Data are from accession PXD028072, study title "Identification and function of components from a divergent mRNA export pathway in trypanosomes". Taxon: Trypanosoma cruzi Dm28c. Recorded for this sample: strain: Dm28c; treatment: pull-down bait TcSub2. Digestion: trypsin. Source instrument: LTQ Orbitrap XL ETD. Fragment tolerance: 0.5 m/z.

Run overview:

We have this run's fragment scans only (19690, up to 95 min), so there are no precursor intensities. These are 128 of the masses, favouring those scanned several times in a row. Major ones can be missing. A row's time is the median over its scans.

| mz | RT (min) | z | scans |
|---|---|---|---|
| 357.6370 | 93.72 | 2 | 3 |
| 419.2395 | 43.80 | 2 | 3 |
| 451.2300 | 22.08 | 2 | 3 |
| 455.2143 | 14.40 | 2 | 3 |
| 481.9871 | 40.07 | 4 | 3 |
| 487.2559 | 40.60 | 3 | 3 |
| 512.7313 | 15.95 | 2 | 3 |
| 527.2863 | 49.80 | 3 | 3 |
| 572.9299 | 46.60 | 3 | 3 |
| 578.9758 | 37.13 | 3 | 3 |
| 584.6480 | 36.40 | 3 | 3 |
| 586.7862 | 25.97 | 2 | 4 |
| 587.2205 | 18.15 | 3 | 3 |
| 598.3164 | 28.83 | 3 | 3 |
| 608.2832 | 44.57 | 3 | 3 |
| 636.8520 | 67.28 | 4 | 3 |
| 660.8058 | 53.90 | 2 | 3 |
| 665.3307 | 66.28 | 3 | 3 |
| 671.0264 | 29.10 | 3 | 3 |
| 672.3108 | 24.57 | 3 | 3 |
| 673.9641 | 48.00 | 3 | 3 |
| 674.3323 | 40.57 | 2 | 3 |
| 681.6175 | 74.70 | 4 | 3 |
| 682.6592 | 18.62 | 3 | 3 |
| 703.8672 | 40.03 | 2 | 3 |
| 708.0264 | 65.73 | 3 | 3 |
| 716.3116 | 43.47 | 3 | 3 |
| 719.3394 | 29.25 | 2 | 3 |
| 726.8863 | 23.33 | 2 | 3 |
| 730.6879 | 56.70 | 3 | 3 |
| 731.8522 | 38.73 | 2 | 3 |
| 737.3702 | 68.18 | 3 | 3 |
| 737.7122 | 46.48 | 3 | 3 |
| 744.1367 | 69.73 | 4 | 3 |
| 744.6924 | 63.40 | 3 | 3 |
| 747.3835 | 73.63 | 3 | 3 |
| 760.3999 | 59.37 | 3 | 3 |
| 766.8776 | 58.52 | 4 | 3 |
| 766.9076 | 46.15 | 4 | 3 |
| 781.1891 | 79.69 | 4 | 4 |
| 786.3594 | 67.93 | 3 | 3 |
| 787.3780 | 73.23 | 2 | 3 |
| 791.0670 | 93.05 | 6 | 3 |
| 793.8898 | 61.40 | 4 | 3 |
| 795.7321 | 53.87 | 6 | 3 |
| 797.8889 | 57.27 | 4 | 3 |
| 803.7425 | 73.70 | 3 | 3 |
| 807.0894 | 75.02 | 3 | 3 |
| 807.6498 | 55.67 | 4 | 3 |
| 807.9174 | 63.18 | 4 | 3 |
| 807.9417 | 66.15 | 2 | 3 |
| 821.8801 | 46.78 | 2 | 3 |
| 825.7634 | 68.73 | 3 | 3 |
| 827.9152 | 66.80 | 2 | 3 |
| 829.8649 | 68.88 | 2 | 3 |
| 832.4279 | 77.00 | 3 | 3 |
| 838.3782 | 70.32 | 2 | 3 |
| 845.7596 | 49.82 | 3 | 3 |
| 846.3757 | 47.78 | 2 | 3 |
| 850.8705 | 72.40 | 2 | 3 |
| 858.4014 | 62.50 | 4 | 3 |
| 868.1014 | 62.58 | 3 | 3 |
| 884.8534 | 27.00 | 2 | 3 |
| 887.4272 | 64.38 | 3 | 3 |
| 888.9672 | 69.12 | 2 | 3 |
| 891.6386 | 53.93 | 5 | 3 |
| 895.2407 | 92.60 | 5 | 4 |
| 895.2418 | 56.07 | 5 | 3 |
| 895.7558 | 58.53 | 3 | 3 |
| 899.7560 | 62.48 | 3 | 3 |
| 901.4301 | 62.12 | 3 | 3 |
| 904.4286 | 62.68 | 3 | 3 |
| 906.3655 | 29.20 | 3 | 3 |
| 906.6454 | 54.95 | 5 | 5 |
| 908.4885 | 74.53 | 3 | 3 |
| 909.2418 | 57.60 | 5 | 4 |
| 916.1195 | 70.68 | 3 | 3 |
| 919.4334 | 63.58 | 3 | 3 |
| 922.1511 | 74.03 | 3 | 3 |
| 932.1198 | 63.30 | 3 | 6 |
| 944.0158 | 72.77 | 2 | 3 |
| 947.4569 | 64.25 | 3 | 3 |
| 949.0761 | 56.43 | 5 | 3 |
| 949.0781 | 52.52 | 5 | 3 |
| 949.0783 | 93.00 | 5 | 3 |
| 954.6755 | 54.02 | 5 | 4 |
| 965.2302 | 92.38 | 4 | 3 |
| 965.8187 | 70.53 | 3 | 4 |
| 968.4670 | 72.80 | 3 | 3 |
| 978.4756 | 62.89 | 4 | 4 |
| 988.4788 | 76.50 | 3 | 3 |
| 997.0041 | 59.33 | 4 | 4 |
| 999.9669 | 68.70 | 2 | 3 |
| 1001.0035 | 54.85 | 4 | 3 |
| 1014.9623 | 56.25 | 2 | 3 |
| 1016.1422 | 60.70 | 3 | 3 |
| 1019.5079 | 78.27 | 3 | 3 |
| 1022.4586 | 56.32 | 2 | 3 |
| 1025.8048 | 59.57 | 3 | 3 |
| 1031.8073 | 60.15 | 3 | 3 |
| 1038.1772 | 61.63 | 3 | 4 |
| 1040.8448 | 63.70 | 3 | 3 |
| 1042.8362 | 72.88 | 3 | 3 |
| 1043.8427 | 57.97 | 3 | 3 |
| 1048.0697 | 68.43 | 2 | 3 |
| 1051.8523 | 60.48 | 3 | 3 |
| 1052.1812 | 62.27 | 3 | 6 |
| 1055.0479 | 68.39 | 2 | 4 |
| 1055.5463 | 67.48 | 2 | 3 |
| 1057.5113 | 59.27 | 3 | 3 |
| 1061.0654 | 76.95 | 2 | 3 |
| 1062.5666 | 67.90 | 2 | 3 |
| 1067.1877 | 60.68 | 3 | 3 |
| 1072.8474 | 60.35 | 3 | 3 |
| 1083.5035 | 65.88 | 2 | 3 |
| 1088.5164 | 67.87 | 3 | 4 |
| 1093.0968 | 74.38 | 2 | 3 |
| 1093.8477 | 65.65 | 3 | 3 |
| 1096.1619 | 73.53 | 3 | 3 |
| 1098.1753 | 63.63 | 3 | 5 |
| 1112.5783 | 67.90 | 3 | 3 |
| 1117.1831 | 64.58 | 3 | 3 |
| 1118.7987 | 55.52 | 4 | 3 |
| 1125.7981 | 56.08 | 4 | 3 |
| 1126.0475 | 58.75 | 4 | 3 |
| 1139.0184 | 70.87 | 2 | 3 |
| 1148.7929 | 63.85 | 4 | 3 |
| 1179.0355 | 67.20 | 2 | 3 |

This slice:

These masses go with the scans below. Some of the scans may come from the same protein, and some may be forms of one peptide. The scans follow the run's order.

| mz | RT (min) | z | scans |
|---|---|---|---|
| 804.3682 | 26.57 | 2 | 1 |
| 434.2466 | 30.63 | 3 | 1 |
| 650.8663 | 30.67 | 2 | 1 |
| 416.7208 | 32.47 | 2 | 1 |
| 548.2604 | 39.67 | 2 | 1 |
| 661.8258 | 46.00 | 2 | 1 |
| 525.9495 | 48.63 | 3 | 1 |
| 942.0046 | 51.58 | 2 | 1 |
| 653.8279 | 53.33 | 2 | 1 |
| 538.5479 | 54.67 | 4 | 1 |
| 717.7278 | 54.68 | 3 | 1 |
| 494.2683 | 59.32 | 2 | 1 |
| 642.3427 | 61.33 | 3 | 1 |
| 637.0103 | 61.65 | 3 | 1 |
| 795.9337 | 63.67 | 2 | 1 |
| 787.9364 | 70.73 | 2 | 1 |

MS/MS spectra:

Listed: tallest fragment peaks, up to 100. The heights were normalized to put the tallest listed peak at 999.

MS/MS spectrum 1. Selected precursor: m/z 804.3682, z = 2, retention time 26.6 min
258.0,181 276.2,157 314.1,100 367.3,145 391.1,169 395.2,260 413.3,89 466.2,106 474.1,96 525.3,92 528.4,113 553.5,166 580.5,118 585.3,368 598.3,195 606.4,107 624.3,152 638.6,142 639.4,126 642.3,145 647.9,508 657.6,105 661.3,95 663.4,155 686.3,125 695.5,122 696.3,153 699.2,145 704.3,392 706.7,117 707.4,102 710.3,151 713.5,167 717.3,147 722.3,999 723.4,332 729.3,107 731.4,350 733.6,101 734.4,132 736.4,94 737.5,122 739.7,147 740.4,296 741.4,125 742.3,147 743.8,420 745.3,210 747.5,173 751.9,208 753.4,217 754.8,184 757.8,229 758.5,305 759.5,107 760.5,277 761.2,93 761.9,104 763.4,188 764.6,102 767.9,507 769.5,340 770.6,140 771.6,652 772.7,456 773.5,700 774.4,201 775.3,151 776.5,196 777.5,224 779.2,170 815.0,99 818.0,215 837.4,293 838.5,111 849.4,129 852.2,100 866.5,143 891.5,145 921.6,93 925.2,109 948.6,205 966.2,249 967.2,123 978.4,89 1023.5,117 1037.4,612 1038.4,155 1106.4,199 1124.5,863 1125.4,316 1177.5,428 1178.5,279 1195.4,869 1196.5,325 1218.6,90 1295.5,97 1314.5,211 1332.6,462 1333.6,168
Identified fragments: y6 (722.3); y11 (1195.4); y10 (1124.5); y9 (1037.4); y12 2+ (647.9); b13 (1332.6); y13 2+ (704.3); y5 (585.3); y6 isotope (723.4); y11 isotope (1196.5); y10 isotope (1125.4); y7 (837.4); b4-H2O (395.2); b8-H2O (753.4); b13-H2O (1314.5); y11 2+ (598.3); y3 (391.1); b13 isotope (1333.6); y2 (276.2); y9 isotope (1038.4); b7-H2O (624.3); b7 (642.3); b10 (1023.5); y7 isotope (838.5); b5-H2O (466.2); b3 (314.1); b4 (413.3)
Call: EALVASAEDHGHDEK [0.99]
From: CCT-beta (C4B63_252g22, A0A2V2UJF4)

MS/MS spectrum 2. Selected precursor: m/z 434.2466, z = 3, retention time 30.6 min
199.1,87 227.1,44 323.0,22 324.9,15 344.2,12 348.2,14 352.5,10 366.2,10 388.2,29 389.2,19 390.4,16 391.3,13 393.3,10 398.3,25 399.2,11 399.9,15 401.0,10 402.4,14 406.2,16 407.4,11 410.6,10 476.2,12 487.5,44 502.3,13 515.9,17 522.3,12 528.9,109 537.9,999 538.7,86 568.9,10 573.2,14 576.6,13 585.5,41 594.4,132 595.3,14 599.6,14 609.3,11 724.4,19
Identified fragments: y9 2+ (537.9); y10 2+ (594.4); y9-H2O 2+ (528.9); a2 (199.1); b2 (227.1); y8 2+ (487.5); y10-H2O 2+ (585.5)
Call: IITVEKDHFAK [0.90]
From: CCT-beta (C4B63_252g22, A0A2V2UJF4)

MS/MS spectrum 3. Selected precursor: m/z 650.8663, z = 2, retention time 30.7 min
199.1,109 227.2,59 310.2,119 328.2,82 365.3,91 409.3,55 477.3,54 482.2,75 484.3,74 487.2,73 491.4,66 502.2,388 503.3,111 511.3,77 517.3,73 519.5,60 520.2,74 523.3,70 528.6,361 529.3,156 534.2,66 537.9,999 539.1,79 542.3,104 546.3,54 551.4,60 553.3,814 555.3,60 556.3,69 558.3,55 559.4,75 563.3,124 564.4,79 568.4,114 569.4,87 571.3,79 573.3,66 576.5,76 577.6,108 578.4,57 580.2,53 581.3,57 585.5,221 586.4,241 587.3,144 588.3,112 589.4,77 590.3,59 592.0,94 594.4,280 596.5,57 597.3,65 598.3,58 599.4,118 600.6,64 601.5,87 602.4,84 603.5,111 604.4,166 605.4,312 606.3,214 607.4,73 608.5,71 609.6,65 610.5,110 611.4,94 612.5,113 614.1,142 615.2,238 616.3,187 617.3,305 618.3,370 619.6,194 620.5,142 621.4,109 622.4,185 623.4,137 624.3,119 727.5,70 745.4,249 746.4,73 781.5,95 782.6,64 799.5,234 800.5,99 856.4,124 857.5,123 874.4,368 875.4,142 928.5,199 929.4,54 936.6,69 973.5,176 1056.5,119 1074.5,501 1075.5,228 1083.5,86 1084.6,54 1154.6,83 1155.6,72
The same neutral mass as scan 2, at another charge and at about the same time. Recurring here: that scan's b2, y8 2+, y9 2+ and y10 2+.
Identified fragments: y9 2+ (537.9); y9 (1074.5); y4 (502.2); y7 (874.4); y5 (617.3); y10 2+ (594.4); y6 (745.4); b7 (799.5); y9 isotope (1075.5); y8 (973.5); y7 isotope (875.4); y9-H2O (1056.5); b3-H2O (310.2); y4 isotope (503.3); a2 (199.1); b7 isotope (800.5); b7-H2O (781.5); y3 (365.3); b9 (1083.5); b10 (1154.6); b3 (328.2); y4-H2O (484.3); y8 2+ (487.2); y6 isotope (746.4); b10 isotope (1155.6); b8 (936.6); b5 (556.3); b2 (227.2); b4-H2O (409.3); b9 isotope (1084.6)
Call: IITVEKDHFAK [0.99]
From: CCT-beta (C4B63_252g22, A0A2V2UJF4)

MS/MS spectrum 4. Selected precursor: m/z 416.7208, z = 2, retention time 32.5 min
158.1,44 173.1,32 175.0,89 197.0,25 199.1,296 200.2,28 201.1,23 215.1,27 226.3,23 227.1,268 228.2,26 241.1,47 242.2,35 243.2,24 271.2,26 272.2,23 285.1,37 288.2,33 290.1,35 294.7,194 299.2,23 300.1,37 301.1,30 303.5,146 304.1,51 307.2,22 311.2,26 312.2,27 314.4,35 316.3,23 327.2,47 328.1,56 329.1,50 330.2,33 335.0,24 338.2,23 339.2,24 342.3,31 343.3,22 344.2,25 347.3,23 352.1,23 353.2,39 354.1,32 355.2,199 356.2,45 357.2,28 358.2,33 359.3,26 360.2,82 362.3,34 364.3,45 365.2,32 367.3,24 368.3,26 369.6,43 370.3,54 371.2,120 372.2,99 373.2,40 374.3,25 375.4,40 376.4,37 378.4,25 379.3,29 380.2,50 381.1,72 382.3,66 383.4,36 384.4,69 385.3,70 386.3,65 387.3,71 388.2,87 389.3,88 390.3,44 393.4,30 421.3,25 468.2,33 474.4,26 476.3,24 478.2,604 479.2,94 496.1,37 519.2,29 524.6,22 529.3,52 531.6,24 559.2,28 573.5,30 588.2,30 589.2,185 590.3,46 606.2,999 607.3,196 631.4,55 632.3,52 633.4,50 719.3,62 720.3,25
Identified fragments: y5 (606.2); y4 (478.2); a2 (199.1); b2 (227.1); b3 (355.2); y5 isotope (607.3); y5-H2O 2+ (294.7); y5-NH3 (589.2); y5 2+ (303.5); y4 isotope (479.2); y1 (175.0); y6 2+ (360.2); y6 (719.3); y5-NH3 isotope (590.3); b3 isotope (356.2); y2 (290.1); y5-H2O (588.2); y6 isotope (720.3); b3-NH3 (338.2)
Call: ILQGMDR [0.99]
From: CCT-beta (C4B63_252g22, A0A2V2UJF4)

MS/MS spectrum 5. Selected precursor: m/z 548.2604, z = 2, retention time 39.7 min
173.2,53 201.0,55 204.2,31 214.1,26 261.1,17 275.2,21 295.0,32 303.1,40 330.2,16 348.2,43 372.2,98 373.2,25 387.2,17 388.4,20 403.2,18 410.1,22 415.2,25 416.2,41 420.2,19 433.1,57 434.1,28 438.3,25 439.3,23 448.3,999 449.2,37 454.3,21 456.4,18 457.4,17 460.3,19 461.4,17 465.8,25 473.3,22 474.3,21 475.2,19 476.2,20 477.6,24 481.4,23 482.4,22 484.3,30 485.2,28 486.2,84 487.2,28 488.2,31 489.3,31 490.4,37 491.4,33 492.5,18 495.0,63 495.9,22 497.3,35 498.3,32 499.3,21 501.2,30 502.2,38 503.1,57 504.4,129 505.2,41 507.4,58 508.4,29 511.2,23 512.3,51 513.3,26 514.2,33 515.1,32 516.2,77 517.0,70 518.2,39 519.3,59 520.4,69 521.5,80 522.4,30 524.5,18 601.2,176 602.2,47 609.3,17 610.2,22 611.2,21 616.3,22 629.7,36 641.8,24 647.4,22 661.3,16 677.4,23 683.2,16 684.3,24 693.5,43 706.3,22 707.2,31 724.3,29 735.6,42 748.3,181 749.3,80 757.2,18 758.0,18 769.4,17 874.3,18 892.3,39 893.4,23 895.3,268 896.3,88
Identified fragments: y8 2+ (448.3); y8 (895.3); y7 (748.3); y6 (601.2); y4 (372.2); y8 isotope (896.3); y5 (486.2); y7 isotope (749.3); b2 (201.0); a2 (173.2); y6 isotope (602.2); b3 (348.2); b8 (892.3); b6-NH3 (707.2); y2 (204.2); b6 (724.3); y5 isotope (487.2); y4 isotope (373.2); b8 isotope (893.4); b5 (610.2); b6-H2O (706.3); y3 (275.2)
Call: SLFM(ox)DNPAGK [0.99]
From: CCT-beta (C4B63_252g22, A0A2V2UJF4)

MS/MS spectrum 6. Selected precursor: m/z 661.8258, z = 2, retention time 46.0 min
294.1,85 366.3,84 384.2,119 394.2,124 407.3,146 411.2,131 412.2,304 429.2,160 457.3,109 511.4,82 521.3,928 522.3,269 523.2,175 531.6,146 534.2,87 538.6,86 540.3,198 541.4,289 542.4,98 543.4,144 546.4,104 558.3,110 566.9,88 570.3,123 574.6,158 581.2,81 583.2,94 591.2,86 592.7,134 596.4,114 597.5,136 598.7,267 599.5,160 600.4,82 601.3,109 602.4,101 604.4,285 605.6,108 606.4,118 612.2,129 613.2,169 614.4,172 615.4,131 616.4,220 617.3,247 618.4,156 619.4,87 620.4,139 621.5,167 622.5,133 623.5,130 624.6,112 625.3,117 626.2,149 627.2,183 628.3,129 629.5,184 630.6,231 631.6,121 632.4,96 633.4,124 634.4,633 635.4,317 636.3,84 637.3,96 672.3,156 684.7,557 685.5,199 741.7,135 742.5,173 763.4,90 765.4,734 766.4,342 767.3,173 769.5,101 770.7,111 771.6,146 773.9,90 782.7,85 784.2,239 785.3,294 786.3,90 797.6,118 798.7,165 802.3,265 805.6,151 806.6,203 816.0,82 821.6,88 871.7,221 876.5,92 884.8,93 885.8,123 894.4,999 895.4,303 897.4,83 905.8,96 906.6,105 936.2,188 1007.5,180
Identified fragments: y7 (894.4); y4 (521.3); y6 (765.4); y5 (634.4); y6 isotope (766.4); y5 isotope (635.4); b5-NH3 (412.2); y7 isotope (895.4); b8-NH3 (785.3); y4 isotope (522.3); b8 (802.3); y5-NH3 (617.3); y5-H2O (616.4); b6-H2O (540.3); y8 (1007.5); b5 (429.2); y3 (407.3); b5-H2O (411.2); b6 (558.3); b8-NH3 isotope (786.3); y2 (294.1)
Call: GSGNLEMINIM(ox)K [0.99]
From: CCT-beta (C4B63_252g22, A0A2V2UJF4)

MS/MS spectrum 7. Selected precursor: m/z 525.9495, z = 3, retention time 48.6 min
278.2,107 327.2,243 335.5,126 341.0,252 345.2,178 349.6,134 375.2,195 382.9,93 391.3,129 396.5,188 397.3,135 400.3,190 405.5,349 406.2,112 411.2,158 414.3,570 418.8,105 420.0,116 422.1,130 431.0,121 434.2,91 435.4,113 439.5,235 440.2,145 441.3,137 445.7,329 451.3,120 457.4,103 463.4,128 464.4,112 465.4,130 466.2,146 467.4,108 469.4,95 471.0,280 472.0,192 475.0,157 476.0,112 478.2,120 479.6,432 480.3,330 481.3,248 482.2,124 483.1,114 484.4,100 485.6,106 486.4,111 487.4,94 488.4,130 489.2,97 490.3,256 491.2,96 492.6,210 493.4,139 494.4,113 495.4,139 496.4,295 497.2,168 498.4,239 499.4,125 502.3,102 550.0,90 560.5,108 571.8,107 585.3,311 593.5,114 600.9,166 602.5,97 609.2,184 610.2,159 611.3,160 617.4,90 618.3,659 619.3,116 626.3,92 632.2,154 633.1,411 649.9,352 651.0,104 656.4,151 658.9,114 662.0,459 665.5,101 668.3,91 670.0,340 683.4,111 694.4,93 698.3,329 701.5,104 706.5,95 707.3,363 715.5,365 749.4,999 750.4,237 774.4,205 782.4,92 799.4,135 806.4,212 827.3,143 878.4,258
Identified fragments: y6 (749.4); y5 (618.3); b8 2+ (414.3); b9 2+ (479.6); b13 2+ (715.5); b12 2+ (649.9); b7 (698.3); b6 (585.3); y8 2+ (496.4); y7 (878.4); b3 (327.2); y6 isotope (750.4); b8 (827.3); b7 2+ (349.6); y3 (391.3); y5 isotope (619.3); b11 2+ (593.5); y2 (278.2)
Call: LRGSGNLEMINIMK [0.99]
From: CCT-beta (C4B63_252g22, A0A2V2UJF4)

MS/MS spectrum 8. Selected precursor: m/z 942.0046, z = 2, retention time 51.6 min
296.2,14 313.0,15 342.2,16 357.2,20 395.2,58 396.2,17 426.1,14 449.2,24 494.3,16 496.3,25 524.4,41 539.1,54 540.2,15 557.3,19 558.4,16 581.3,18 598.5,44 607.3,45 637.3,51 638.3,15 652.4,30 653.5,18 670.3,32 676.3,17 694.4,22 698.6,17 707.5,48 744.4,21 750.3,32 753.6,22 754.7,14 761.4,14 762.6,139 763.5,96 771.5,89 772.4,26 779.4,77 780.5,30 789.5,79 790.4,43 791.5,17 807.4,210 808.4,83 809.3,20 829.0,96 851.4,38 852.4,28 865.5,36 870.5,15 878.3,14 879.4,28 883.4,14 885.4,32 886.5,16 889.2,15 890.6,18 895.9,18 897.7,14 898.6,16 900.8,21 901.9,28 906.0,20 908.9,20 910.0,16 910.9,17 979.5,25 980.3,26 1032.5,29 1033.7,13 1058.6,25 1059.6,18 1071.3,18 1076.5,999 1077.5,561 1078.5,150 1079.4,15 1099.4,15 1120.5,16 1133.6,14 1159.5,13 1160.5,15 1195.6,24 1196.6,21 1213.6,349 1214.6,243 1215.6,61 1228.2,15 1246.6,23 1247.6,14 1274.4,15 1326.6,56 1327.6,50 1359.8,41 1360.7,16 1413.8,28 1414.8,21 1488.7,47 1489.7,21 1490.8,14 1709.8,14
Identified fragments: y9 (1076.5); y9 isotope (1077.5); y10 (1213.6); y10 isotope (1214.6); b7 (807.4); y13-H2O 2+ (762.6); y14 2+ (829.0); y13 2+ (771.5); b7 isotope (808.4); b7-H2O (789.5); a7 (779.4); y3 (395.2); y11 (1326.6); y5 (637.3); y11 isotope (1327.6); y12 2+ (707.5); b13 (1488.7); y10 2+ (607.3); b12 (1359.8); y7 (851.4); b6 (670.3); y15 2+ (885.4); y6 (750.3); b6-H2O (652.4); b9 (1032.5); y12 (1413.8); y8 (979.5); y9-H2O (1058.6); y10-H2O (1195.6); b11 (1246.6); b13 isotope (1489.7); y12 isotope (1414.8); y9-H2O isotope (1059.6); y3 isotope (396.2); b12 isotope (1360.7); y5 isotope (638.3); b11 isotope (1247.6); b10 (1133.6); b9 isotope (1033.7)
Call: LLDQSIHPQTIIEGYR [0.99]
From: CCT-beta (C4B63_252g22, A0A2V2UJF4)

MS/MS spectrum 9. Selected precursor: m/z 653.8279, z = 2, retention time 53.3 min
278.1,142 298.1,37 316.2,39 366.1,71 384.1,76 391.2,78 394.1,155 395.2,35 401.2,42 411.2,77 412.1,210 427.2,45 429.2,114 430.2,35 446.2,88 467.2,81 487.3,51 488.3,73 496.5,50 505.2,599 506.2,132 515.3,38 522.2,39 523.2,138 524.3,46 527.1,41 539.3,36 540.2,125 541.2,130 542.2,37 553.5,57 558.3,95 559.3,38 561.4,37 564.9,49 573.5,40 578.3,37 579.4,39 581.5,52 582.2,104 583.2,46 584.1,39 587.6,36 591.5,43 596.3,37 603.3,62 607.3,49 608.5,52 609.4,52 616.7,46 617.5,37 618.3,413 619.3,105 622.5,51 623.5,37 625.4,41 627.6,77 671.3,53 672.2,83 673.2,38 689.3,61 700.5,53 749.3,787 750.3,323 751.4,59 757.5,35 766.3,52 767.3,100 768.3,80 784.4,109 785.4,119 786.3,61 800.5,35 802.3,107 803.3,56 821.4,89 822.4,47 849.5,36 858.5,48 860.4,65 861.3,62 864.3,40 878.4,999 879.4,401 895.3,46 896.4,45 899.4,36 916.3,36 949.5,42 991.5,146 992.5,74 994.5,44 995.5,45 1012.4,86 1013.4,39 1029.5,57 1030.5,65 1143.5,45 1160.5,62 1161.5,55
Relative to scan 6, this peptide measures about 16.00 Da lighter. Recurring here: scan 6's b5, b6 and b8. Moved by the same mass: that scan's y2 to 278.1, y3 to 391.2, y4 to 505.2, y5 to 618.3, y6 to 749.3.
Identified fragments: y7 (878.4); y6 (749.3); y4 (505.2); y5 (618.3); y7 isotope (879.4); y6 isotope (750.3); b5-NH3 (412.1); y8 (991.5); y2 (278.1); y4 isotope (506.2); b6-NH3 (541.2); b6-H2O (540.2); b8-NH3 (785.4); b5 (429.2); b8-H2O (784.4); b8 (802.3); y5 isotope (619.3); y10 2+ (582.2); b6 (558.3); b10-NH3 (1012.4); b7-NH3 (672.2); y3 (391.2); b5-H2O (411.2); y8 isotope (992.5); y7-H2O (860.4); b11 (1160.5); b7 (689.3); b8-NH3 isotope (786.3); b10 (1029.5); b8 isotope (803.3); b11 isotope (1161.5); b7-H2O (671.3); b11-NH3 (1143.5); a5 (401.2); b10-NH3 isotope (1013.4); b4 (316.2); b7-NH3 isotope (673.2); b6 isotope (559.3); b6-NH3 isotope (542.2); b4-H2O (298.1); b9-NH3 (899.4); b9 (916.3); b5 isotope (430.2)
Call: GSGNLEMINIMK [0.99]
From: CCT-beta (C4B63_252g22, A0A2V2UJF4)

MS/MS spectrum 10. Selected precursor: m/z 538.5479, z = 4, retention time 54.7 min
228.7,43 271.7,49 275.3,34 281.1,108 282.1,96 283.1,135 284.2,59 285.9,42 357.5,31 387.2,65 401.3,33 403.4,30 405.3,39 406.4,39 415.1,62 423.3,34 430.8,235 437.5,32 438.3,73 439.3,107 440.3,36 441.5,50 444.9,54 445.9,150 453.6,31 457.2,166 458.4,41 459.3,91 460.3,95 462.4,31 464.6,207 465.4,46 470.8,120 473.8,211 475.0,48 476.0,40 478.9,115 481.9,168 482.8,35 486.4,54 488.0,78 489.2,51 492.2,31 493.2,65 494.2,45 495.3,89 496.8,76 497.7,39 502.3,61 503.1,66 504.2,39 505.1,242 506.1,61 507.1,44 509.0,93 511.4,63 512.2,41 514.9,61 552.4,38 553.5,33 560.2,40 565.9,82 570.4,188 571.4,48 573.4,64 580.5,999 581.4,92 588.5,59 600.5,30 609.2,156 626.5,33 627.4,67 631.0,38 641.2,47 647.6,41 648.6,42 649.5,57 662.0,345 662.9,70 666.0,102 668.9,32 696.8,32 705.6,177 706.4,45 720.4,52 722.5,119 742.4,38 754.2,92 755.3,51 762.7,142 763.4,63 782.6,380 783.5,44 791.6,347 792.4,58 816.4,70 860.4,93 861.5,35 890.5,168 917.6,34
Identified fragments: y10 2+ (580.5); y14-H2O 2+ (782.6); y14 2+ (791.6); y11 2+ (662.0); b6 (570.4); y12 2+ (705.6); b5 (457.2); y12 3+ (470.8); b3-H2O (281.1); b5-H2O (439.3); y8 2+ (459.3); y15 3+ (565.9); b7 (627.4); b6 isotope (571.4); b5 isotope (458.4); b8 (742.4); y2 (275.3); y8 (917.6)
Call: KLGGTLGDSYLEPGFLLDKK [0.98]
From: CCT-beta (C4B63_252g22, A0A2V2UJF4)

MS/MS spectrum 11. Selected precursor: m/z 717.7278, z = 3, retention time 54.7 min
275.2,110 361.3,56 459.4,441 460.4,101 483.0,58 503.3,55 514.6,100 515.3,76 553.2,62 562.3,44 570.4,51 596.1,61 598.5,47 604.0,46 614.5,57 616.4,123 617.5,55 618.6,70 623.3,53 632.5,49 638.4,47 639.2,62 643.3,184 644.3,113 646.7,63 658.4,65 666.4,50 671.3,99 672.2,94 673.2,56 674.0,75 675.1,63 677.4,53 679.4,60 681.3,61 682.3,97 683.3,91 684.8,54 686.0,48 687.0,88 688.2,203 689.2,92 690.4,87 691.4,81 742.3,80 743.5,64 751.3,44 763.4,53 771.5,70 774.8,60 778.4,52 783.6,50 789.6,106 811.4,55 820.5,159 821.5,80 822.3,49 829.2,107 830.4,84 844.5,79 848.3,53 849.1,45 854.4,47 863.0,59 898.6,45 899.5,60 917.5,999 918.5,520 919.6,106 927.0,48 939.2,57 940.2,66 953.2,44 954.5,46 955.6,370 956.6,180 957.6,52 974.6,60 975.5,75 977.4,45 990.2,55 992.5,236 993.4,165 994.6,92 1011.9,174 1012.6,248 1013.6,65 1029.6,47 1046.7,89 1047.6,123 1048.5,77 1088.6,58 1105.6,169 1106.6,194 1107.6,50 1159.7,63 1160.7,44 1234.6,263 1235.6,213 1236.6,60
The same neutral mass as scan 10, in a different charge state and at about the same time. The peaks in common include that scan's b6, b8, y2, y8 and y8 2+.
Identified fragments: y8 (917.5); y8 isotope (918.5); y8 2+ (459.4); y18 2+ (955.6); b12 (1234.6); b10 (992.5); b12 isotope (1235.6); y19 2+ (1011.9); b11 (1105.6); b10 isotope (993.4); y7 (820.5); y5 (616.4); y2 (275.2); y9 (1046.7); y7 isotope (821.5); b8 (742.3); y10 (1159.7); y8-H2O (899.5); y5 isotope (617.5); b9-H2O (811.4); y4 (503.3); y6 (763.4); b6 (570.4); b13 2+ (666.4); y17 2+ (927.0); y16 2+ (898.6); y10 isotope (1160.7)
Call: KLGGTLGDSYLEPGFLLDKK [0.99]
From: CCT-beta (C4B63_252g22, A0A2V2UJF4)

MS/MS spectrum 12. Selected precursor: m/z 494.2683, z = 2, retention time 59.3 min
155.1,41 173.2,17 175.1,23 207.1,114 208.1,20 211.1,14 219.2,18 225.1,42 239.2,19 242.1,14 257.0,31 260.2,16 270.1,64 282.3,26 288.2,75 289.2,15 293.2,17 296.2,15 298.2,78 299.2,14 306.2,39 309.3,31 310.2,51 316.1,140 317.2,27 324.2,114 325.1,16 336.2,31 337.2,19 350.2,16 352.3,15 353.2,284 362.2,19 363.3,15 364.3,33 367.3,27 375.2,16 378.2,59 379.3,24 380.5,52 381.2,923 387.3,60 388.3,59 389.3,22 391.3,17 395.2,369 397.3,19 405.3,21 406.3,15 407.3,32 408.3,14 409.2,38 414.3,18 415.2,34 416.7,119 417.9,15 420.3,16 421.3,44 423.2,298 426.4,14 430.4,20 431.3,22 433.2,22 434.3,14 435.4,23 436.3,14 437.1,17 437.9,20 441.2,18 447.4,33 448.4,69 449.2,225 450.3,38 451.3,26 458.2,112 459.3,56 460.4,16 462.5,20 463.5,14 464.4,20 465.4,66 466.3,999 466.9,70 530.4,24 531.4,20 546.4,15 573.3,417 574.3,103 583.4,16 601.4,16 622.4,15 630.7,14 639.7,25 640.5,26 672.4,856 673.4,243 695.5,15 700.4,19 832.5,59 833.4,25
Identified fragments: y6 (672.4); y5 (573.3); y6 isotope (673.4); b2 (316.1); y7 2+ (416.7); y4 (458.2); y5 isotope (574.3); b2-H2O (298.2); y2-H2O (270.1); y7 (832.5); b3 (415.2); y7 isotope (833.4); y1 (175.1)
Call: (ac)-LC(cam)VDAVLR [0.80]
From: CCT-beta (C4B63_252g22, A0A2V2UJF4), if the peptide is right

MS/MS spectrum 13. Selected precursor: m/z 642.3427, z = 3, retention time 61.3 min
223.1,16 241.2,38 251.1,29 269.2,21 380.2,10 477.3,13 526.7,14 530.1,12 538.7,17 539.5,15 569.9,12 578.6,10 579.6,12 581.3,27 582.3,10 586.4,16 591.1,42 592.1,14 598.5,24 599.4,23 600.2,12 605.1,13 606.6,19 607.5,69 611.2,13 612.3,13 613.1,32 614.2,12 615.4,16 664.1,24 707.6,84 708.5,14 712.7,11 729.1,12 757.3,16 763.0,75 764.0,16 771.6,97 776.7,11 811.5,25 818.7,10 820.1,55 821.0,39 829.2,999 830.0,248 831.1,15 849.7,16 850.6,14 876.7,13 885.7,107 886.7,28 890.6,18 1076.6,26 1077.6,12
Identified fragments: y14 2+ (829.2); y15 2+ (885.7); y13 2+ (771.6); y12 2+ (707.6); y10 2+ (607.5); y14-H2O 2+ (820.1); a2 (241.2); b2-H2O (251.1); b5-H2O (581.3); y9 (1076.6); y11 2+ (664.1); y10-H2O 2+ (598.5); b2 (269.2); y9 isotope (1077.6); b5-H2O isotope (582.3)
Call: (ac)-LLDQSIHPQTIIEGYR [0.40]
From: CCT-beta (C4B63_252g22, A0A2V2UJF4), if the peptide is right

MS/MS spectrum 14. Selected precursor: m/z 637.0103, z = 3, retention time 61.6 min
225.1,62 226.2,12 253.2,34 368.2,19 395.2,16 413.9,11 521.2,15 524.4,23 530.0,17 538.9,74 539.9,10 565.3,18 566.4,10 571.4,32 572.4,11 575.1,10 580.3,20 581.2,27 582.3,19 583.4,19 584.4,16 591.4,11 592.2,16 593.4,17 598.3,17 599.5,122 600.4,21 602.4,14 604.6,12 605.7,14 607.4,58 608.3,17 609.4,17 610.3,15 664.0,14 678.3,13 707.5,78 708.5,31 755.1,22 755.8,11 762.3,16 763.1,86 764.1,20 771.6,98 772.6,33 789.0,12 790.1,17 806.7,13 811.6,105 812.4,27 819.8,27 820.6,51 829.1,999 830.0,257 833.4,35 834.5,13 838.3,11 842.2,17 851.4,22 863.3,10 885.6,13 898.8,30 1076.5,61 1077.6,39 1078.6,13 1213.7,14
Compared with scan 8, this peptide measures about 26.01 Da heavier. Shared peaks include scan 8's y7, y9, y10 2+, y12 2+, y13 2+ and y14 2+.
Identified fragments: y14 2+ (829.1); y13 2+ (771.6); y12 2+ (707.5); y9 2+ (538.9); a2 (225.1); y9 (1076.5); y10 2+ (607.4); y9 isotope (1077.6); b2 (253.2); b10-H2O 2+ (571.4); y4 (524.4); y7 (851.4); b10 2+ (580.3)
Call: (+26)-LLDQSIHPQTIIEGYR [0.85]
From: CCT-beta (C4B63_252g22, A0A2V2UJF4)

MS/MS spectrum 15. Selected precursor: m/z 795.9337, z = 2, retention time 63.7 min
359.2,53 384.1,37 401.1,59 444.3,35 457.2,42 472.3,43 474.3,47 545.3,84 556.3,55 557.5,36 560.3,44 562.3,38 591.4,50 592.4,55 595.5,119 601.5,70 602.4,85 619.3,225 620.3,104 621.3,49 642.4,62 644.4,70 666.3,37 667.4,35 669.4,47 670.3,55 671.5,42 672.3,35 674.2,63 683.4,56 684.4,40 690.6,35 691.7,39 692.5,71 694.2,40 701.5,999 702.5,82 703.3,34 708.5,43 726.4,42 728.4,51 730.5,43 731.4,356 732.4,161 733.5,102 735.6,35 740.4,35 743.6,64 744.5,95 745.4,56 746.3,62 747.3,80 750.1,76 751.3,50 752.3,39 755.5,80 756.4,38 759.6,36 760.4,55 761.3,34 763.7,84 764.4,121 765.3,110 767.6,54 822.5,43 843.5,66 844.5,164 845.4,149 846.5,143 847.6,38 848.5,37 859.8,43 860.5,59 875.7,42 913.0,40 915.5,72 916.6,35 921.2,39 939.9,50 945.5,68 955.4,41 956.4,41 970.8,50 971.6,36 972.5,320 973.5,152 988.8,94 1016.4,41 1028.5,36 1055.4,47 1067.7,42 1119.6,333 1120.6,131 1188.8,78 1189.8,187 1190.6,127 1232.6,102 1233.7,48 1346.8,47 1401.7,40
Identified fragments: y7 (731.4); y11 (1119.6); y10 (972.5); b5 (619.3); y8 (844.5); y7 isotope (732.4); y10 isotope (973.5); y11 isotope (1120.6); b5 isotope (620.3); b12 or y12 (1232.6); y5 (545.3); b7 (747.3); y9 (915.5); y6 (644.4); b8-NH3 (843.5); b8 (860.5); y13 (1346.8); y4 (474.3); b4 (472.3); b10-H2O (1028.5); a4 (444.3); y9 isotope (916.6)
Call: LMNIM(ox)GAISVADIVK [0.99]
From: CCT-beta (C4B63_252g22, A0A2V2UJF4)

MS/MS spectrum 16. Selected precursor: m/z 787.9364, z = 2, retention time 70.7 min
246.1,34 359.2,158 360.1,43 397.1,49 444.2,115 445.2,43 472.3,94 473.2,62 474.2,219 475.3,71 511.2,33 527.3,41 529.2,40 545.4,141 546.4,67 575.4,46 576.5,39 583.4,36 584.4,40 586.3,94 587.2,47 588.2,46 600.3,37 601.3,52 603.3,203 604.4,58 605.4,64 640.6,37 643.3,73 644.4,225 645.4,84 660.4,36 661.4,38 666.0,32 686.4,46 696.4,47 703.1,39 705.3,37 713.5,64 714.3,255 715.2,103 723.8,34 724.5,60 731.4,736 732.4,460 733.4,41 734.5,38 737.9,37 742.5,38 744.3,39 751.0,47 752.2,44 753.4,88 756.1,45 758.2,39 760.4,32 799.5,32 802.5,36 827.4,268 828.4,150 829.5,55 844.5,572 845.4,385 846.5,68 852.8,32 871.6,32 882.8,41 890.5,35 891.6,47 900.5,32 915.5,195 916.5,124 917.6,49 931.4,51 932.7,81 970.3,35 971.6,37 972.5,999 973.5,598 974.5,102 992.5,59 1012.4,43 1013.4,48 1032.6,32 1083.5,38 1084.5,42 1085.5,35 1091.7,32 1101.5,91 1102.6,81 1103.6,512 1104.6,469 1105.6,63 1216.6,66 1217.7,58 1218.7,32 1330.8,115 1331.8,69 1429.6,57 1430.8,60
Against scan 15, this peptide measures about 15.99 Da lighter. Shared peaks include that scan's b4, y4, y5, y6, y7, y8, y9 and y10. Shifted by that mass: scan 15's b5 to 603.3, y11 to 1103.6, y13 to 1330.8.
Identified fragments: y10 (972.5); y7 (731.4); y10 isotope (973.5); y8 (844.5); y11 (1103.6); y8 isotope (845.4); b8-NH3 (827.4); b7-NH3 (714.3); y6 (644.4); y4 (474.2); b5 (603.3); y9 (915.5); y3 or b3 (359.2); b8-NH3 isotope (828.4); y5 (545.4); y9 isotope (916.5); y13 (1330.8); a4 (444.2); b7-NH3 isotope (715.2); b4 (472.3); b5-NH3 (586.3); b11 (1101.5); y6 isotope (645.4); b11 isotope (1102.6); b6-NH3 (643.3); y4 isotope (475.3); y13 isotope (1331.8); y5 isotope (546.4); b5 isotope (604.4); b9 (931.4); b10-NH3 (1013.4); b5-NH3 isotope (587.2); a5 (575.4); b11-NH3 (1084.5); y5-H2O (527.3); b11-H2O (1083.5); b6 (660.4); y2 (246.1)
Call: LMNIMGAISVADIVK [0.99]
From: CCT-beta (C4B63_252g22, A0A2V2UJF4)

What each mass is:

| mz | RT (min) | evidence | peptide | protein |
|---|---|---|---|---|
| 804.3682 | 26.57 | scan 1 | EALVASAEDHGHDEK | CCT-beta (A0A2V2UJF4) |
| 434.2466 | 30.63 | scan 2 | IITVEKDHFAK | CCT-beta (A0A2V2UJF4) |
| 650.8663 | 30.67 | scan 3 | IITVEKDHFAK | CCT-beta (A0A2V2UJF4) |
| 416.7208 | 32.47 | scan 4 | ILQGMDR | CCT-beta (A0A2V2UJF4) |
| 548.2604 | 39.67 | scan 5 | SLFM(ox)DNPAGK | CCT-beta (A0A2V2UJF4) |
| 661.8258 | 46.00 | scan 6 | GSGNLEMINIM(ox)K | CCT-beta (A0A2V2UJF4) |
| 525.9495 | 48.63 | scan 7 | LRGSGNLEMINIMK | CCT-beta (A0A2V2UJF4) |
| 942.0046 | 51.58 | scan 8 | LLDQSIHPQTIIEGYR | CCT-beta (A0A2V2UJF4) |
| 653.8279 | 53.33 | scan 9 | GSGNLEMINIMK | CCT-beta (A0A2V2UJF4) |
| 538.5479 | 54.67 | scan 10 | KLGGTLGDSYLEPGFLLDKK | CCT-beta (A0A2V2UJF4) |
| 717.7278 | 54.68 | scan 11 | KLGGTLGDSYLEPGFLLDKK | CCT-beta (A0A2V2UJF4) |
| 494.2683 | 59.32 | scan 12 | (ac)-LC(cam)VDAVLR (uncertain) | CCT-beta (A0A2V2UJF4), if the peptide is right |
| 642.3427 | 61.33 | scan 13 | (ac)-LLDQSIHPQTIIEGYR (only a guess) | CCT-beta (A0A2V2UJF4), if the peptide is right |
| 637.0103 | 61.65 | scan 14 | (+26)-LLDQSIHPQTIIEGYR | CCT-beta (A0A2V2UJF4) |
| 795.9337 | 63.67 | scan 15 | LMNIM(ox)GAISVADIVK | CCT-beta (A0A2V2UJF4) |
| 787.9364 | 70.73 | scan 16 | LMNIMGAISVADIVK | CCT-beta (A0A2V2UJF4) |

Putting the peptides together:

- Scans 1, 2, 3, 4, 5, 6, 7, 8, 9, 10, 11, 14, 15 and 16: 9 peptides of CCT-beta (C4B63_252g22, A0A2V2UJF4). These scans cover residues 25-39, 50-56, 72-81, 115-130, 138-152, 170-180 and 189-222 of its 529 residues. Scans 12 and 13 may belong here too.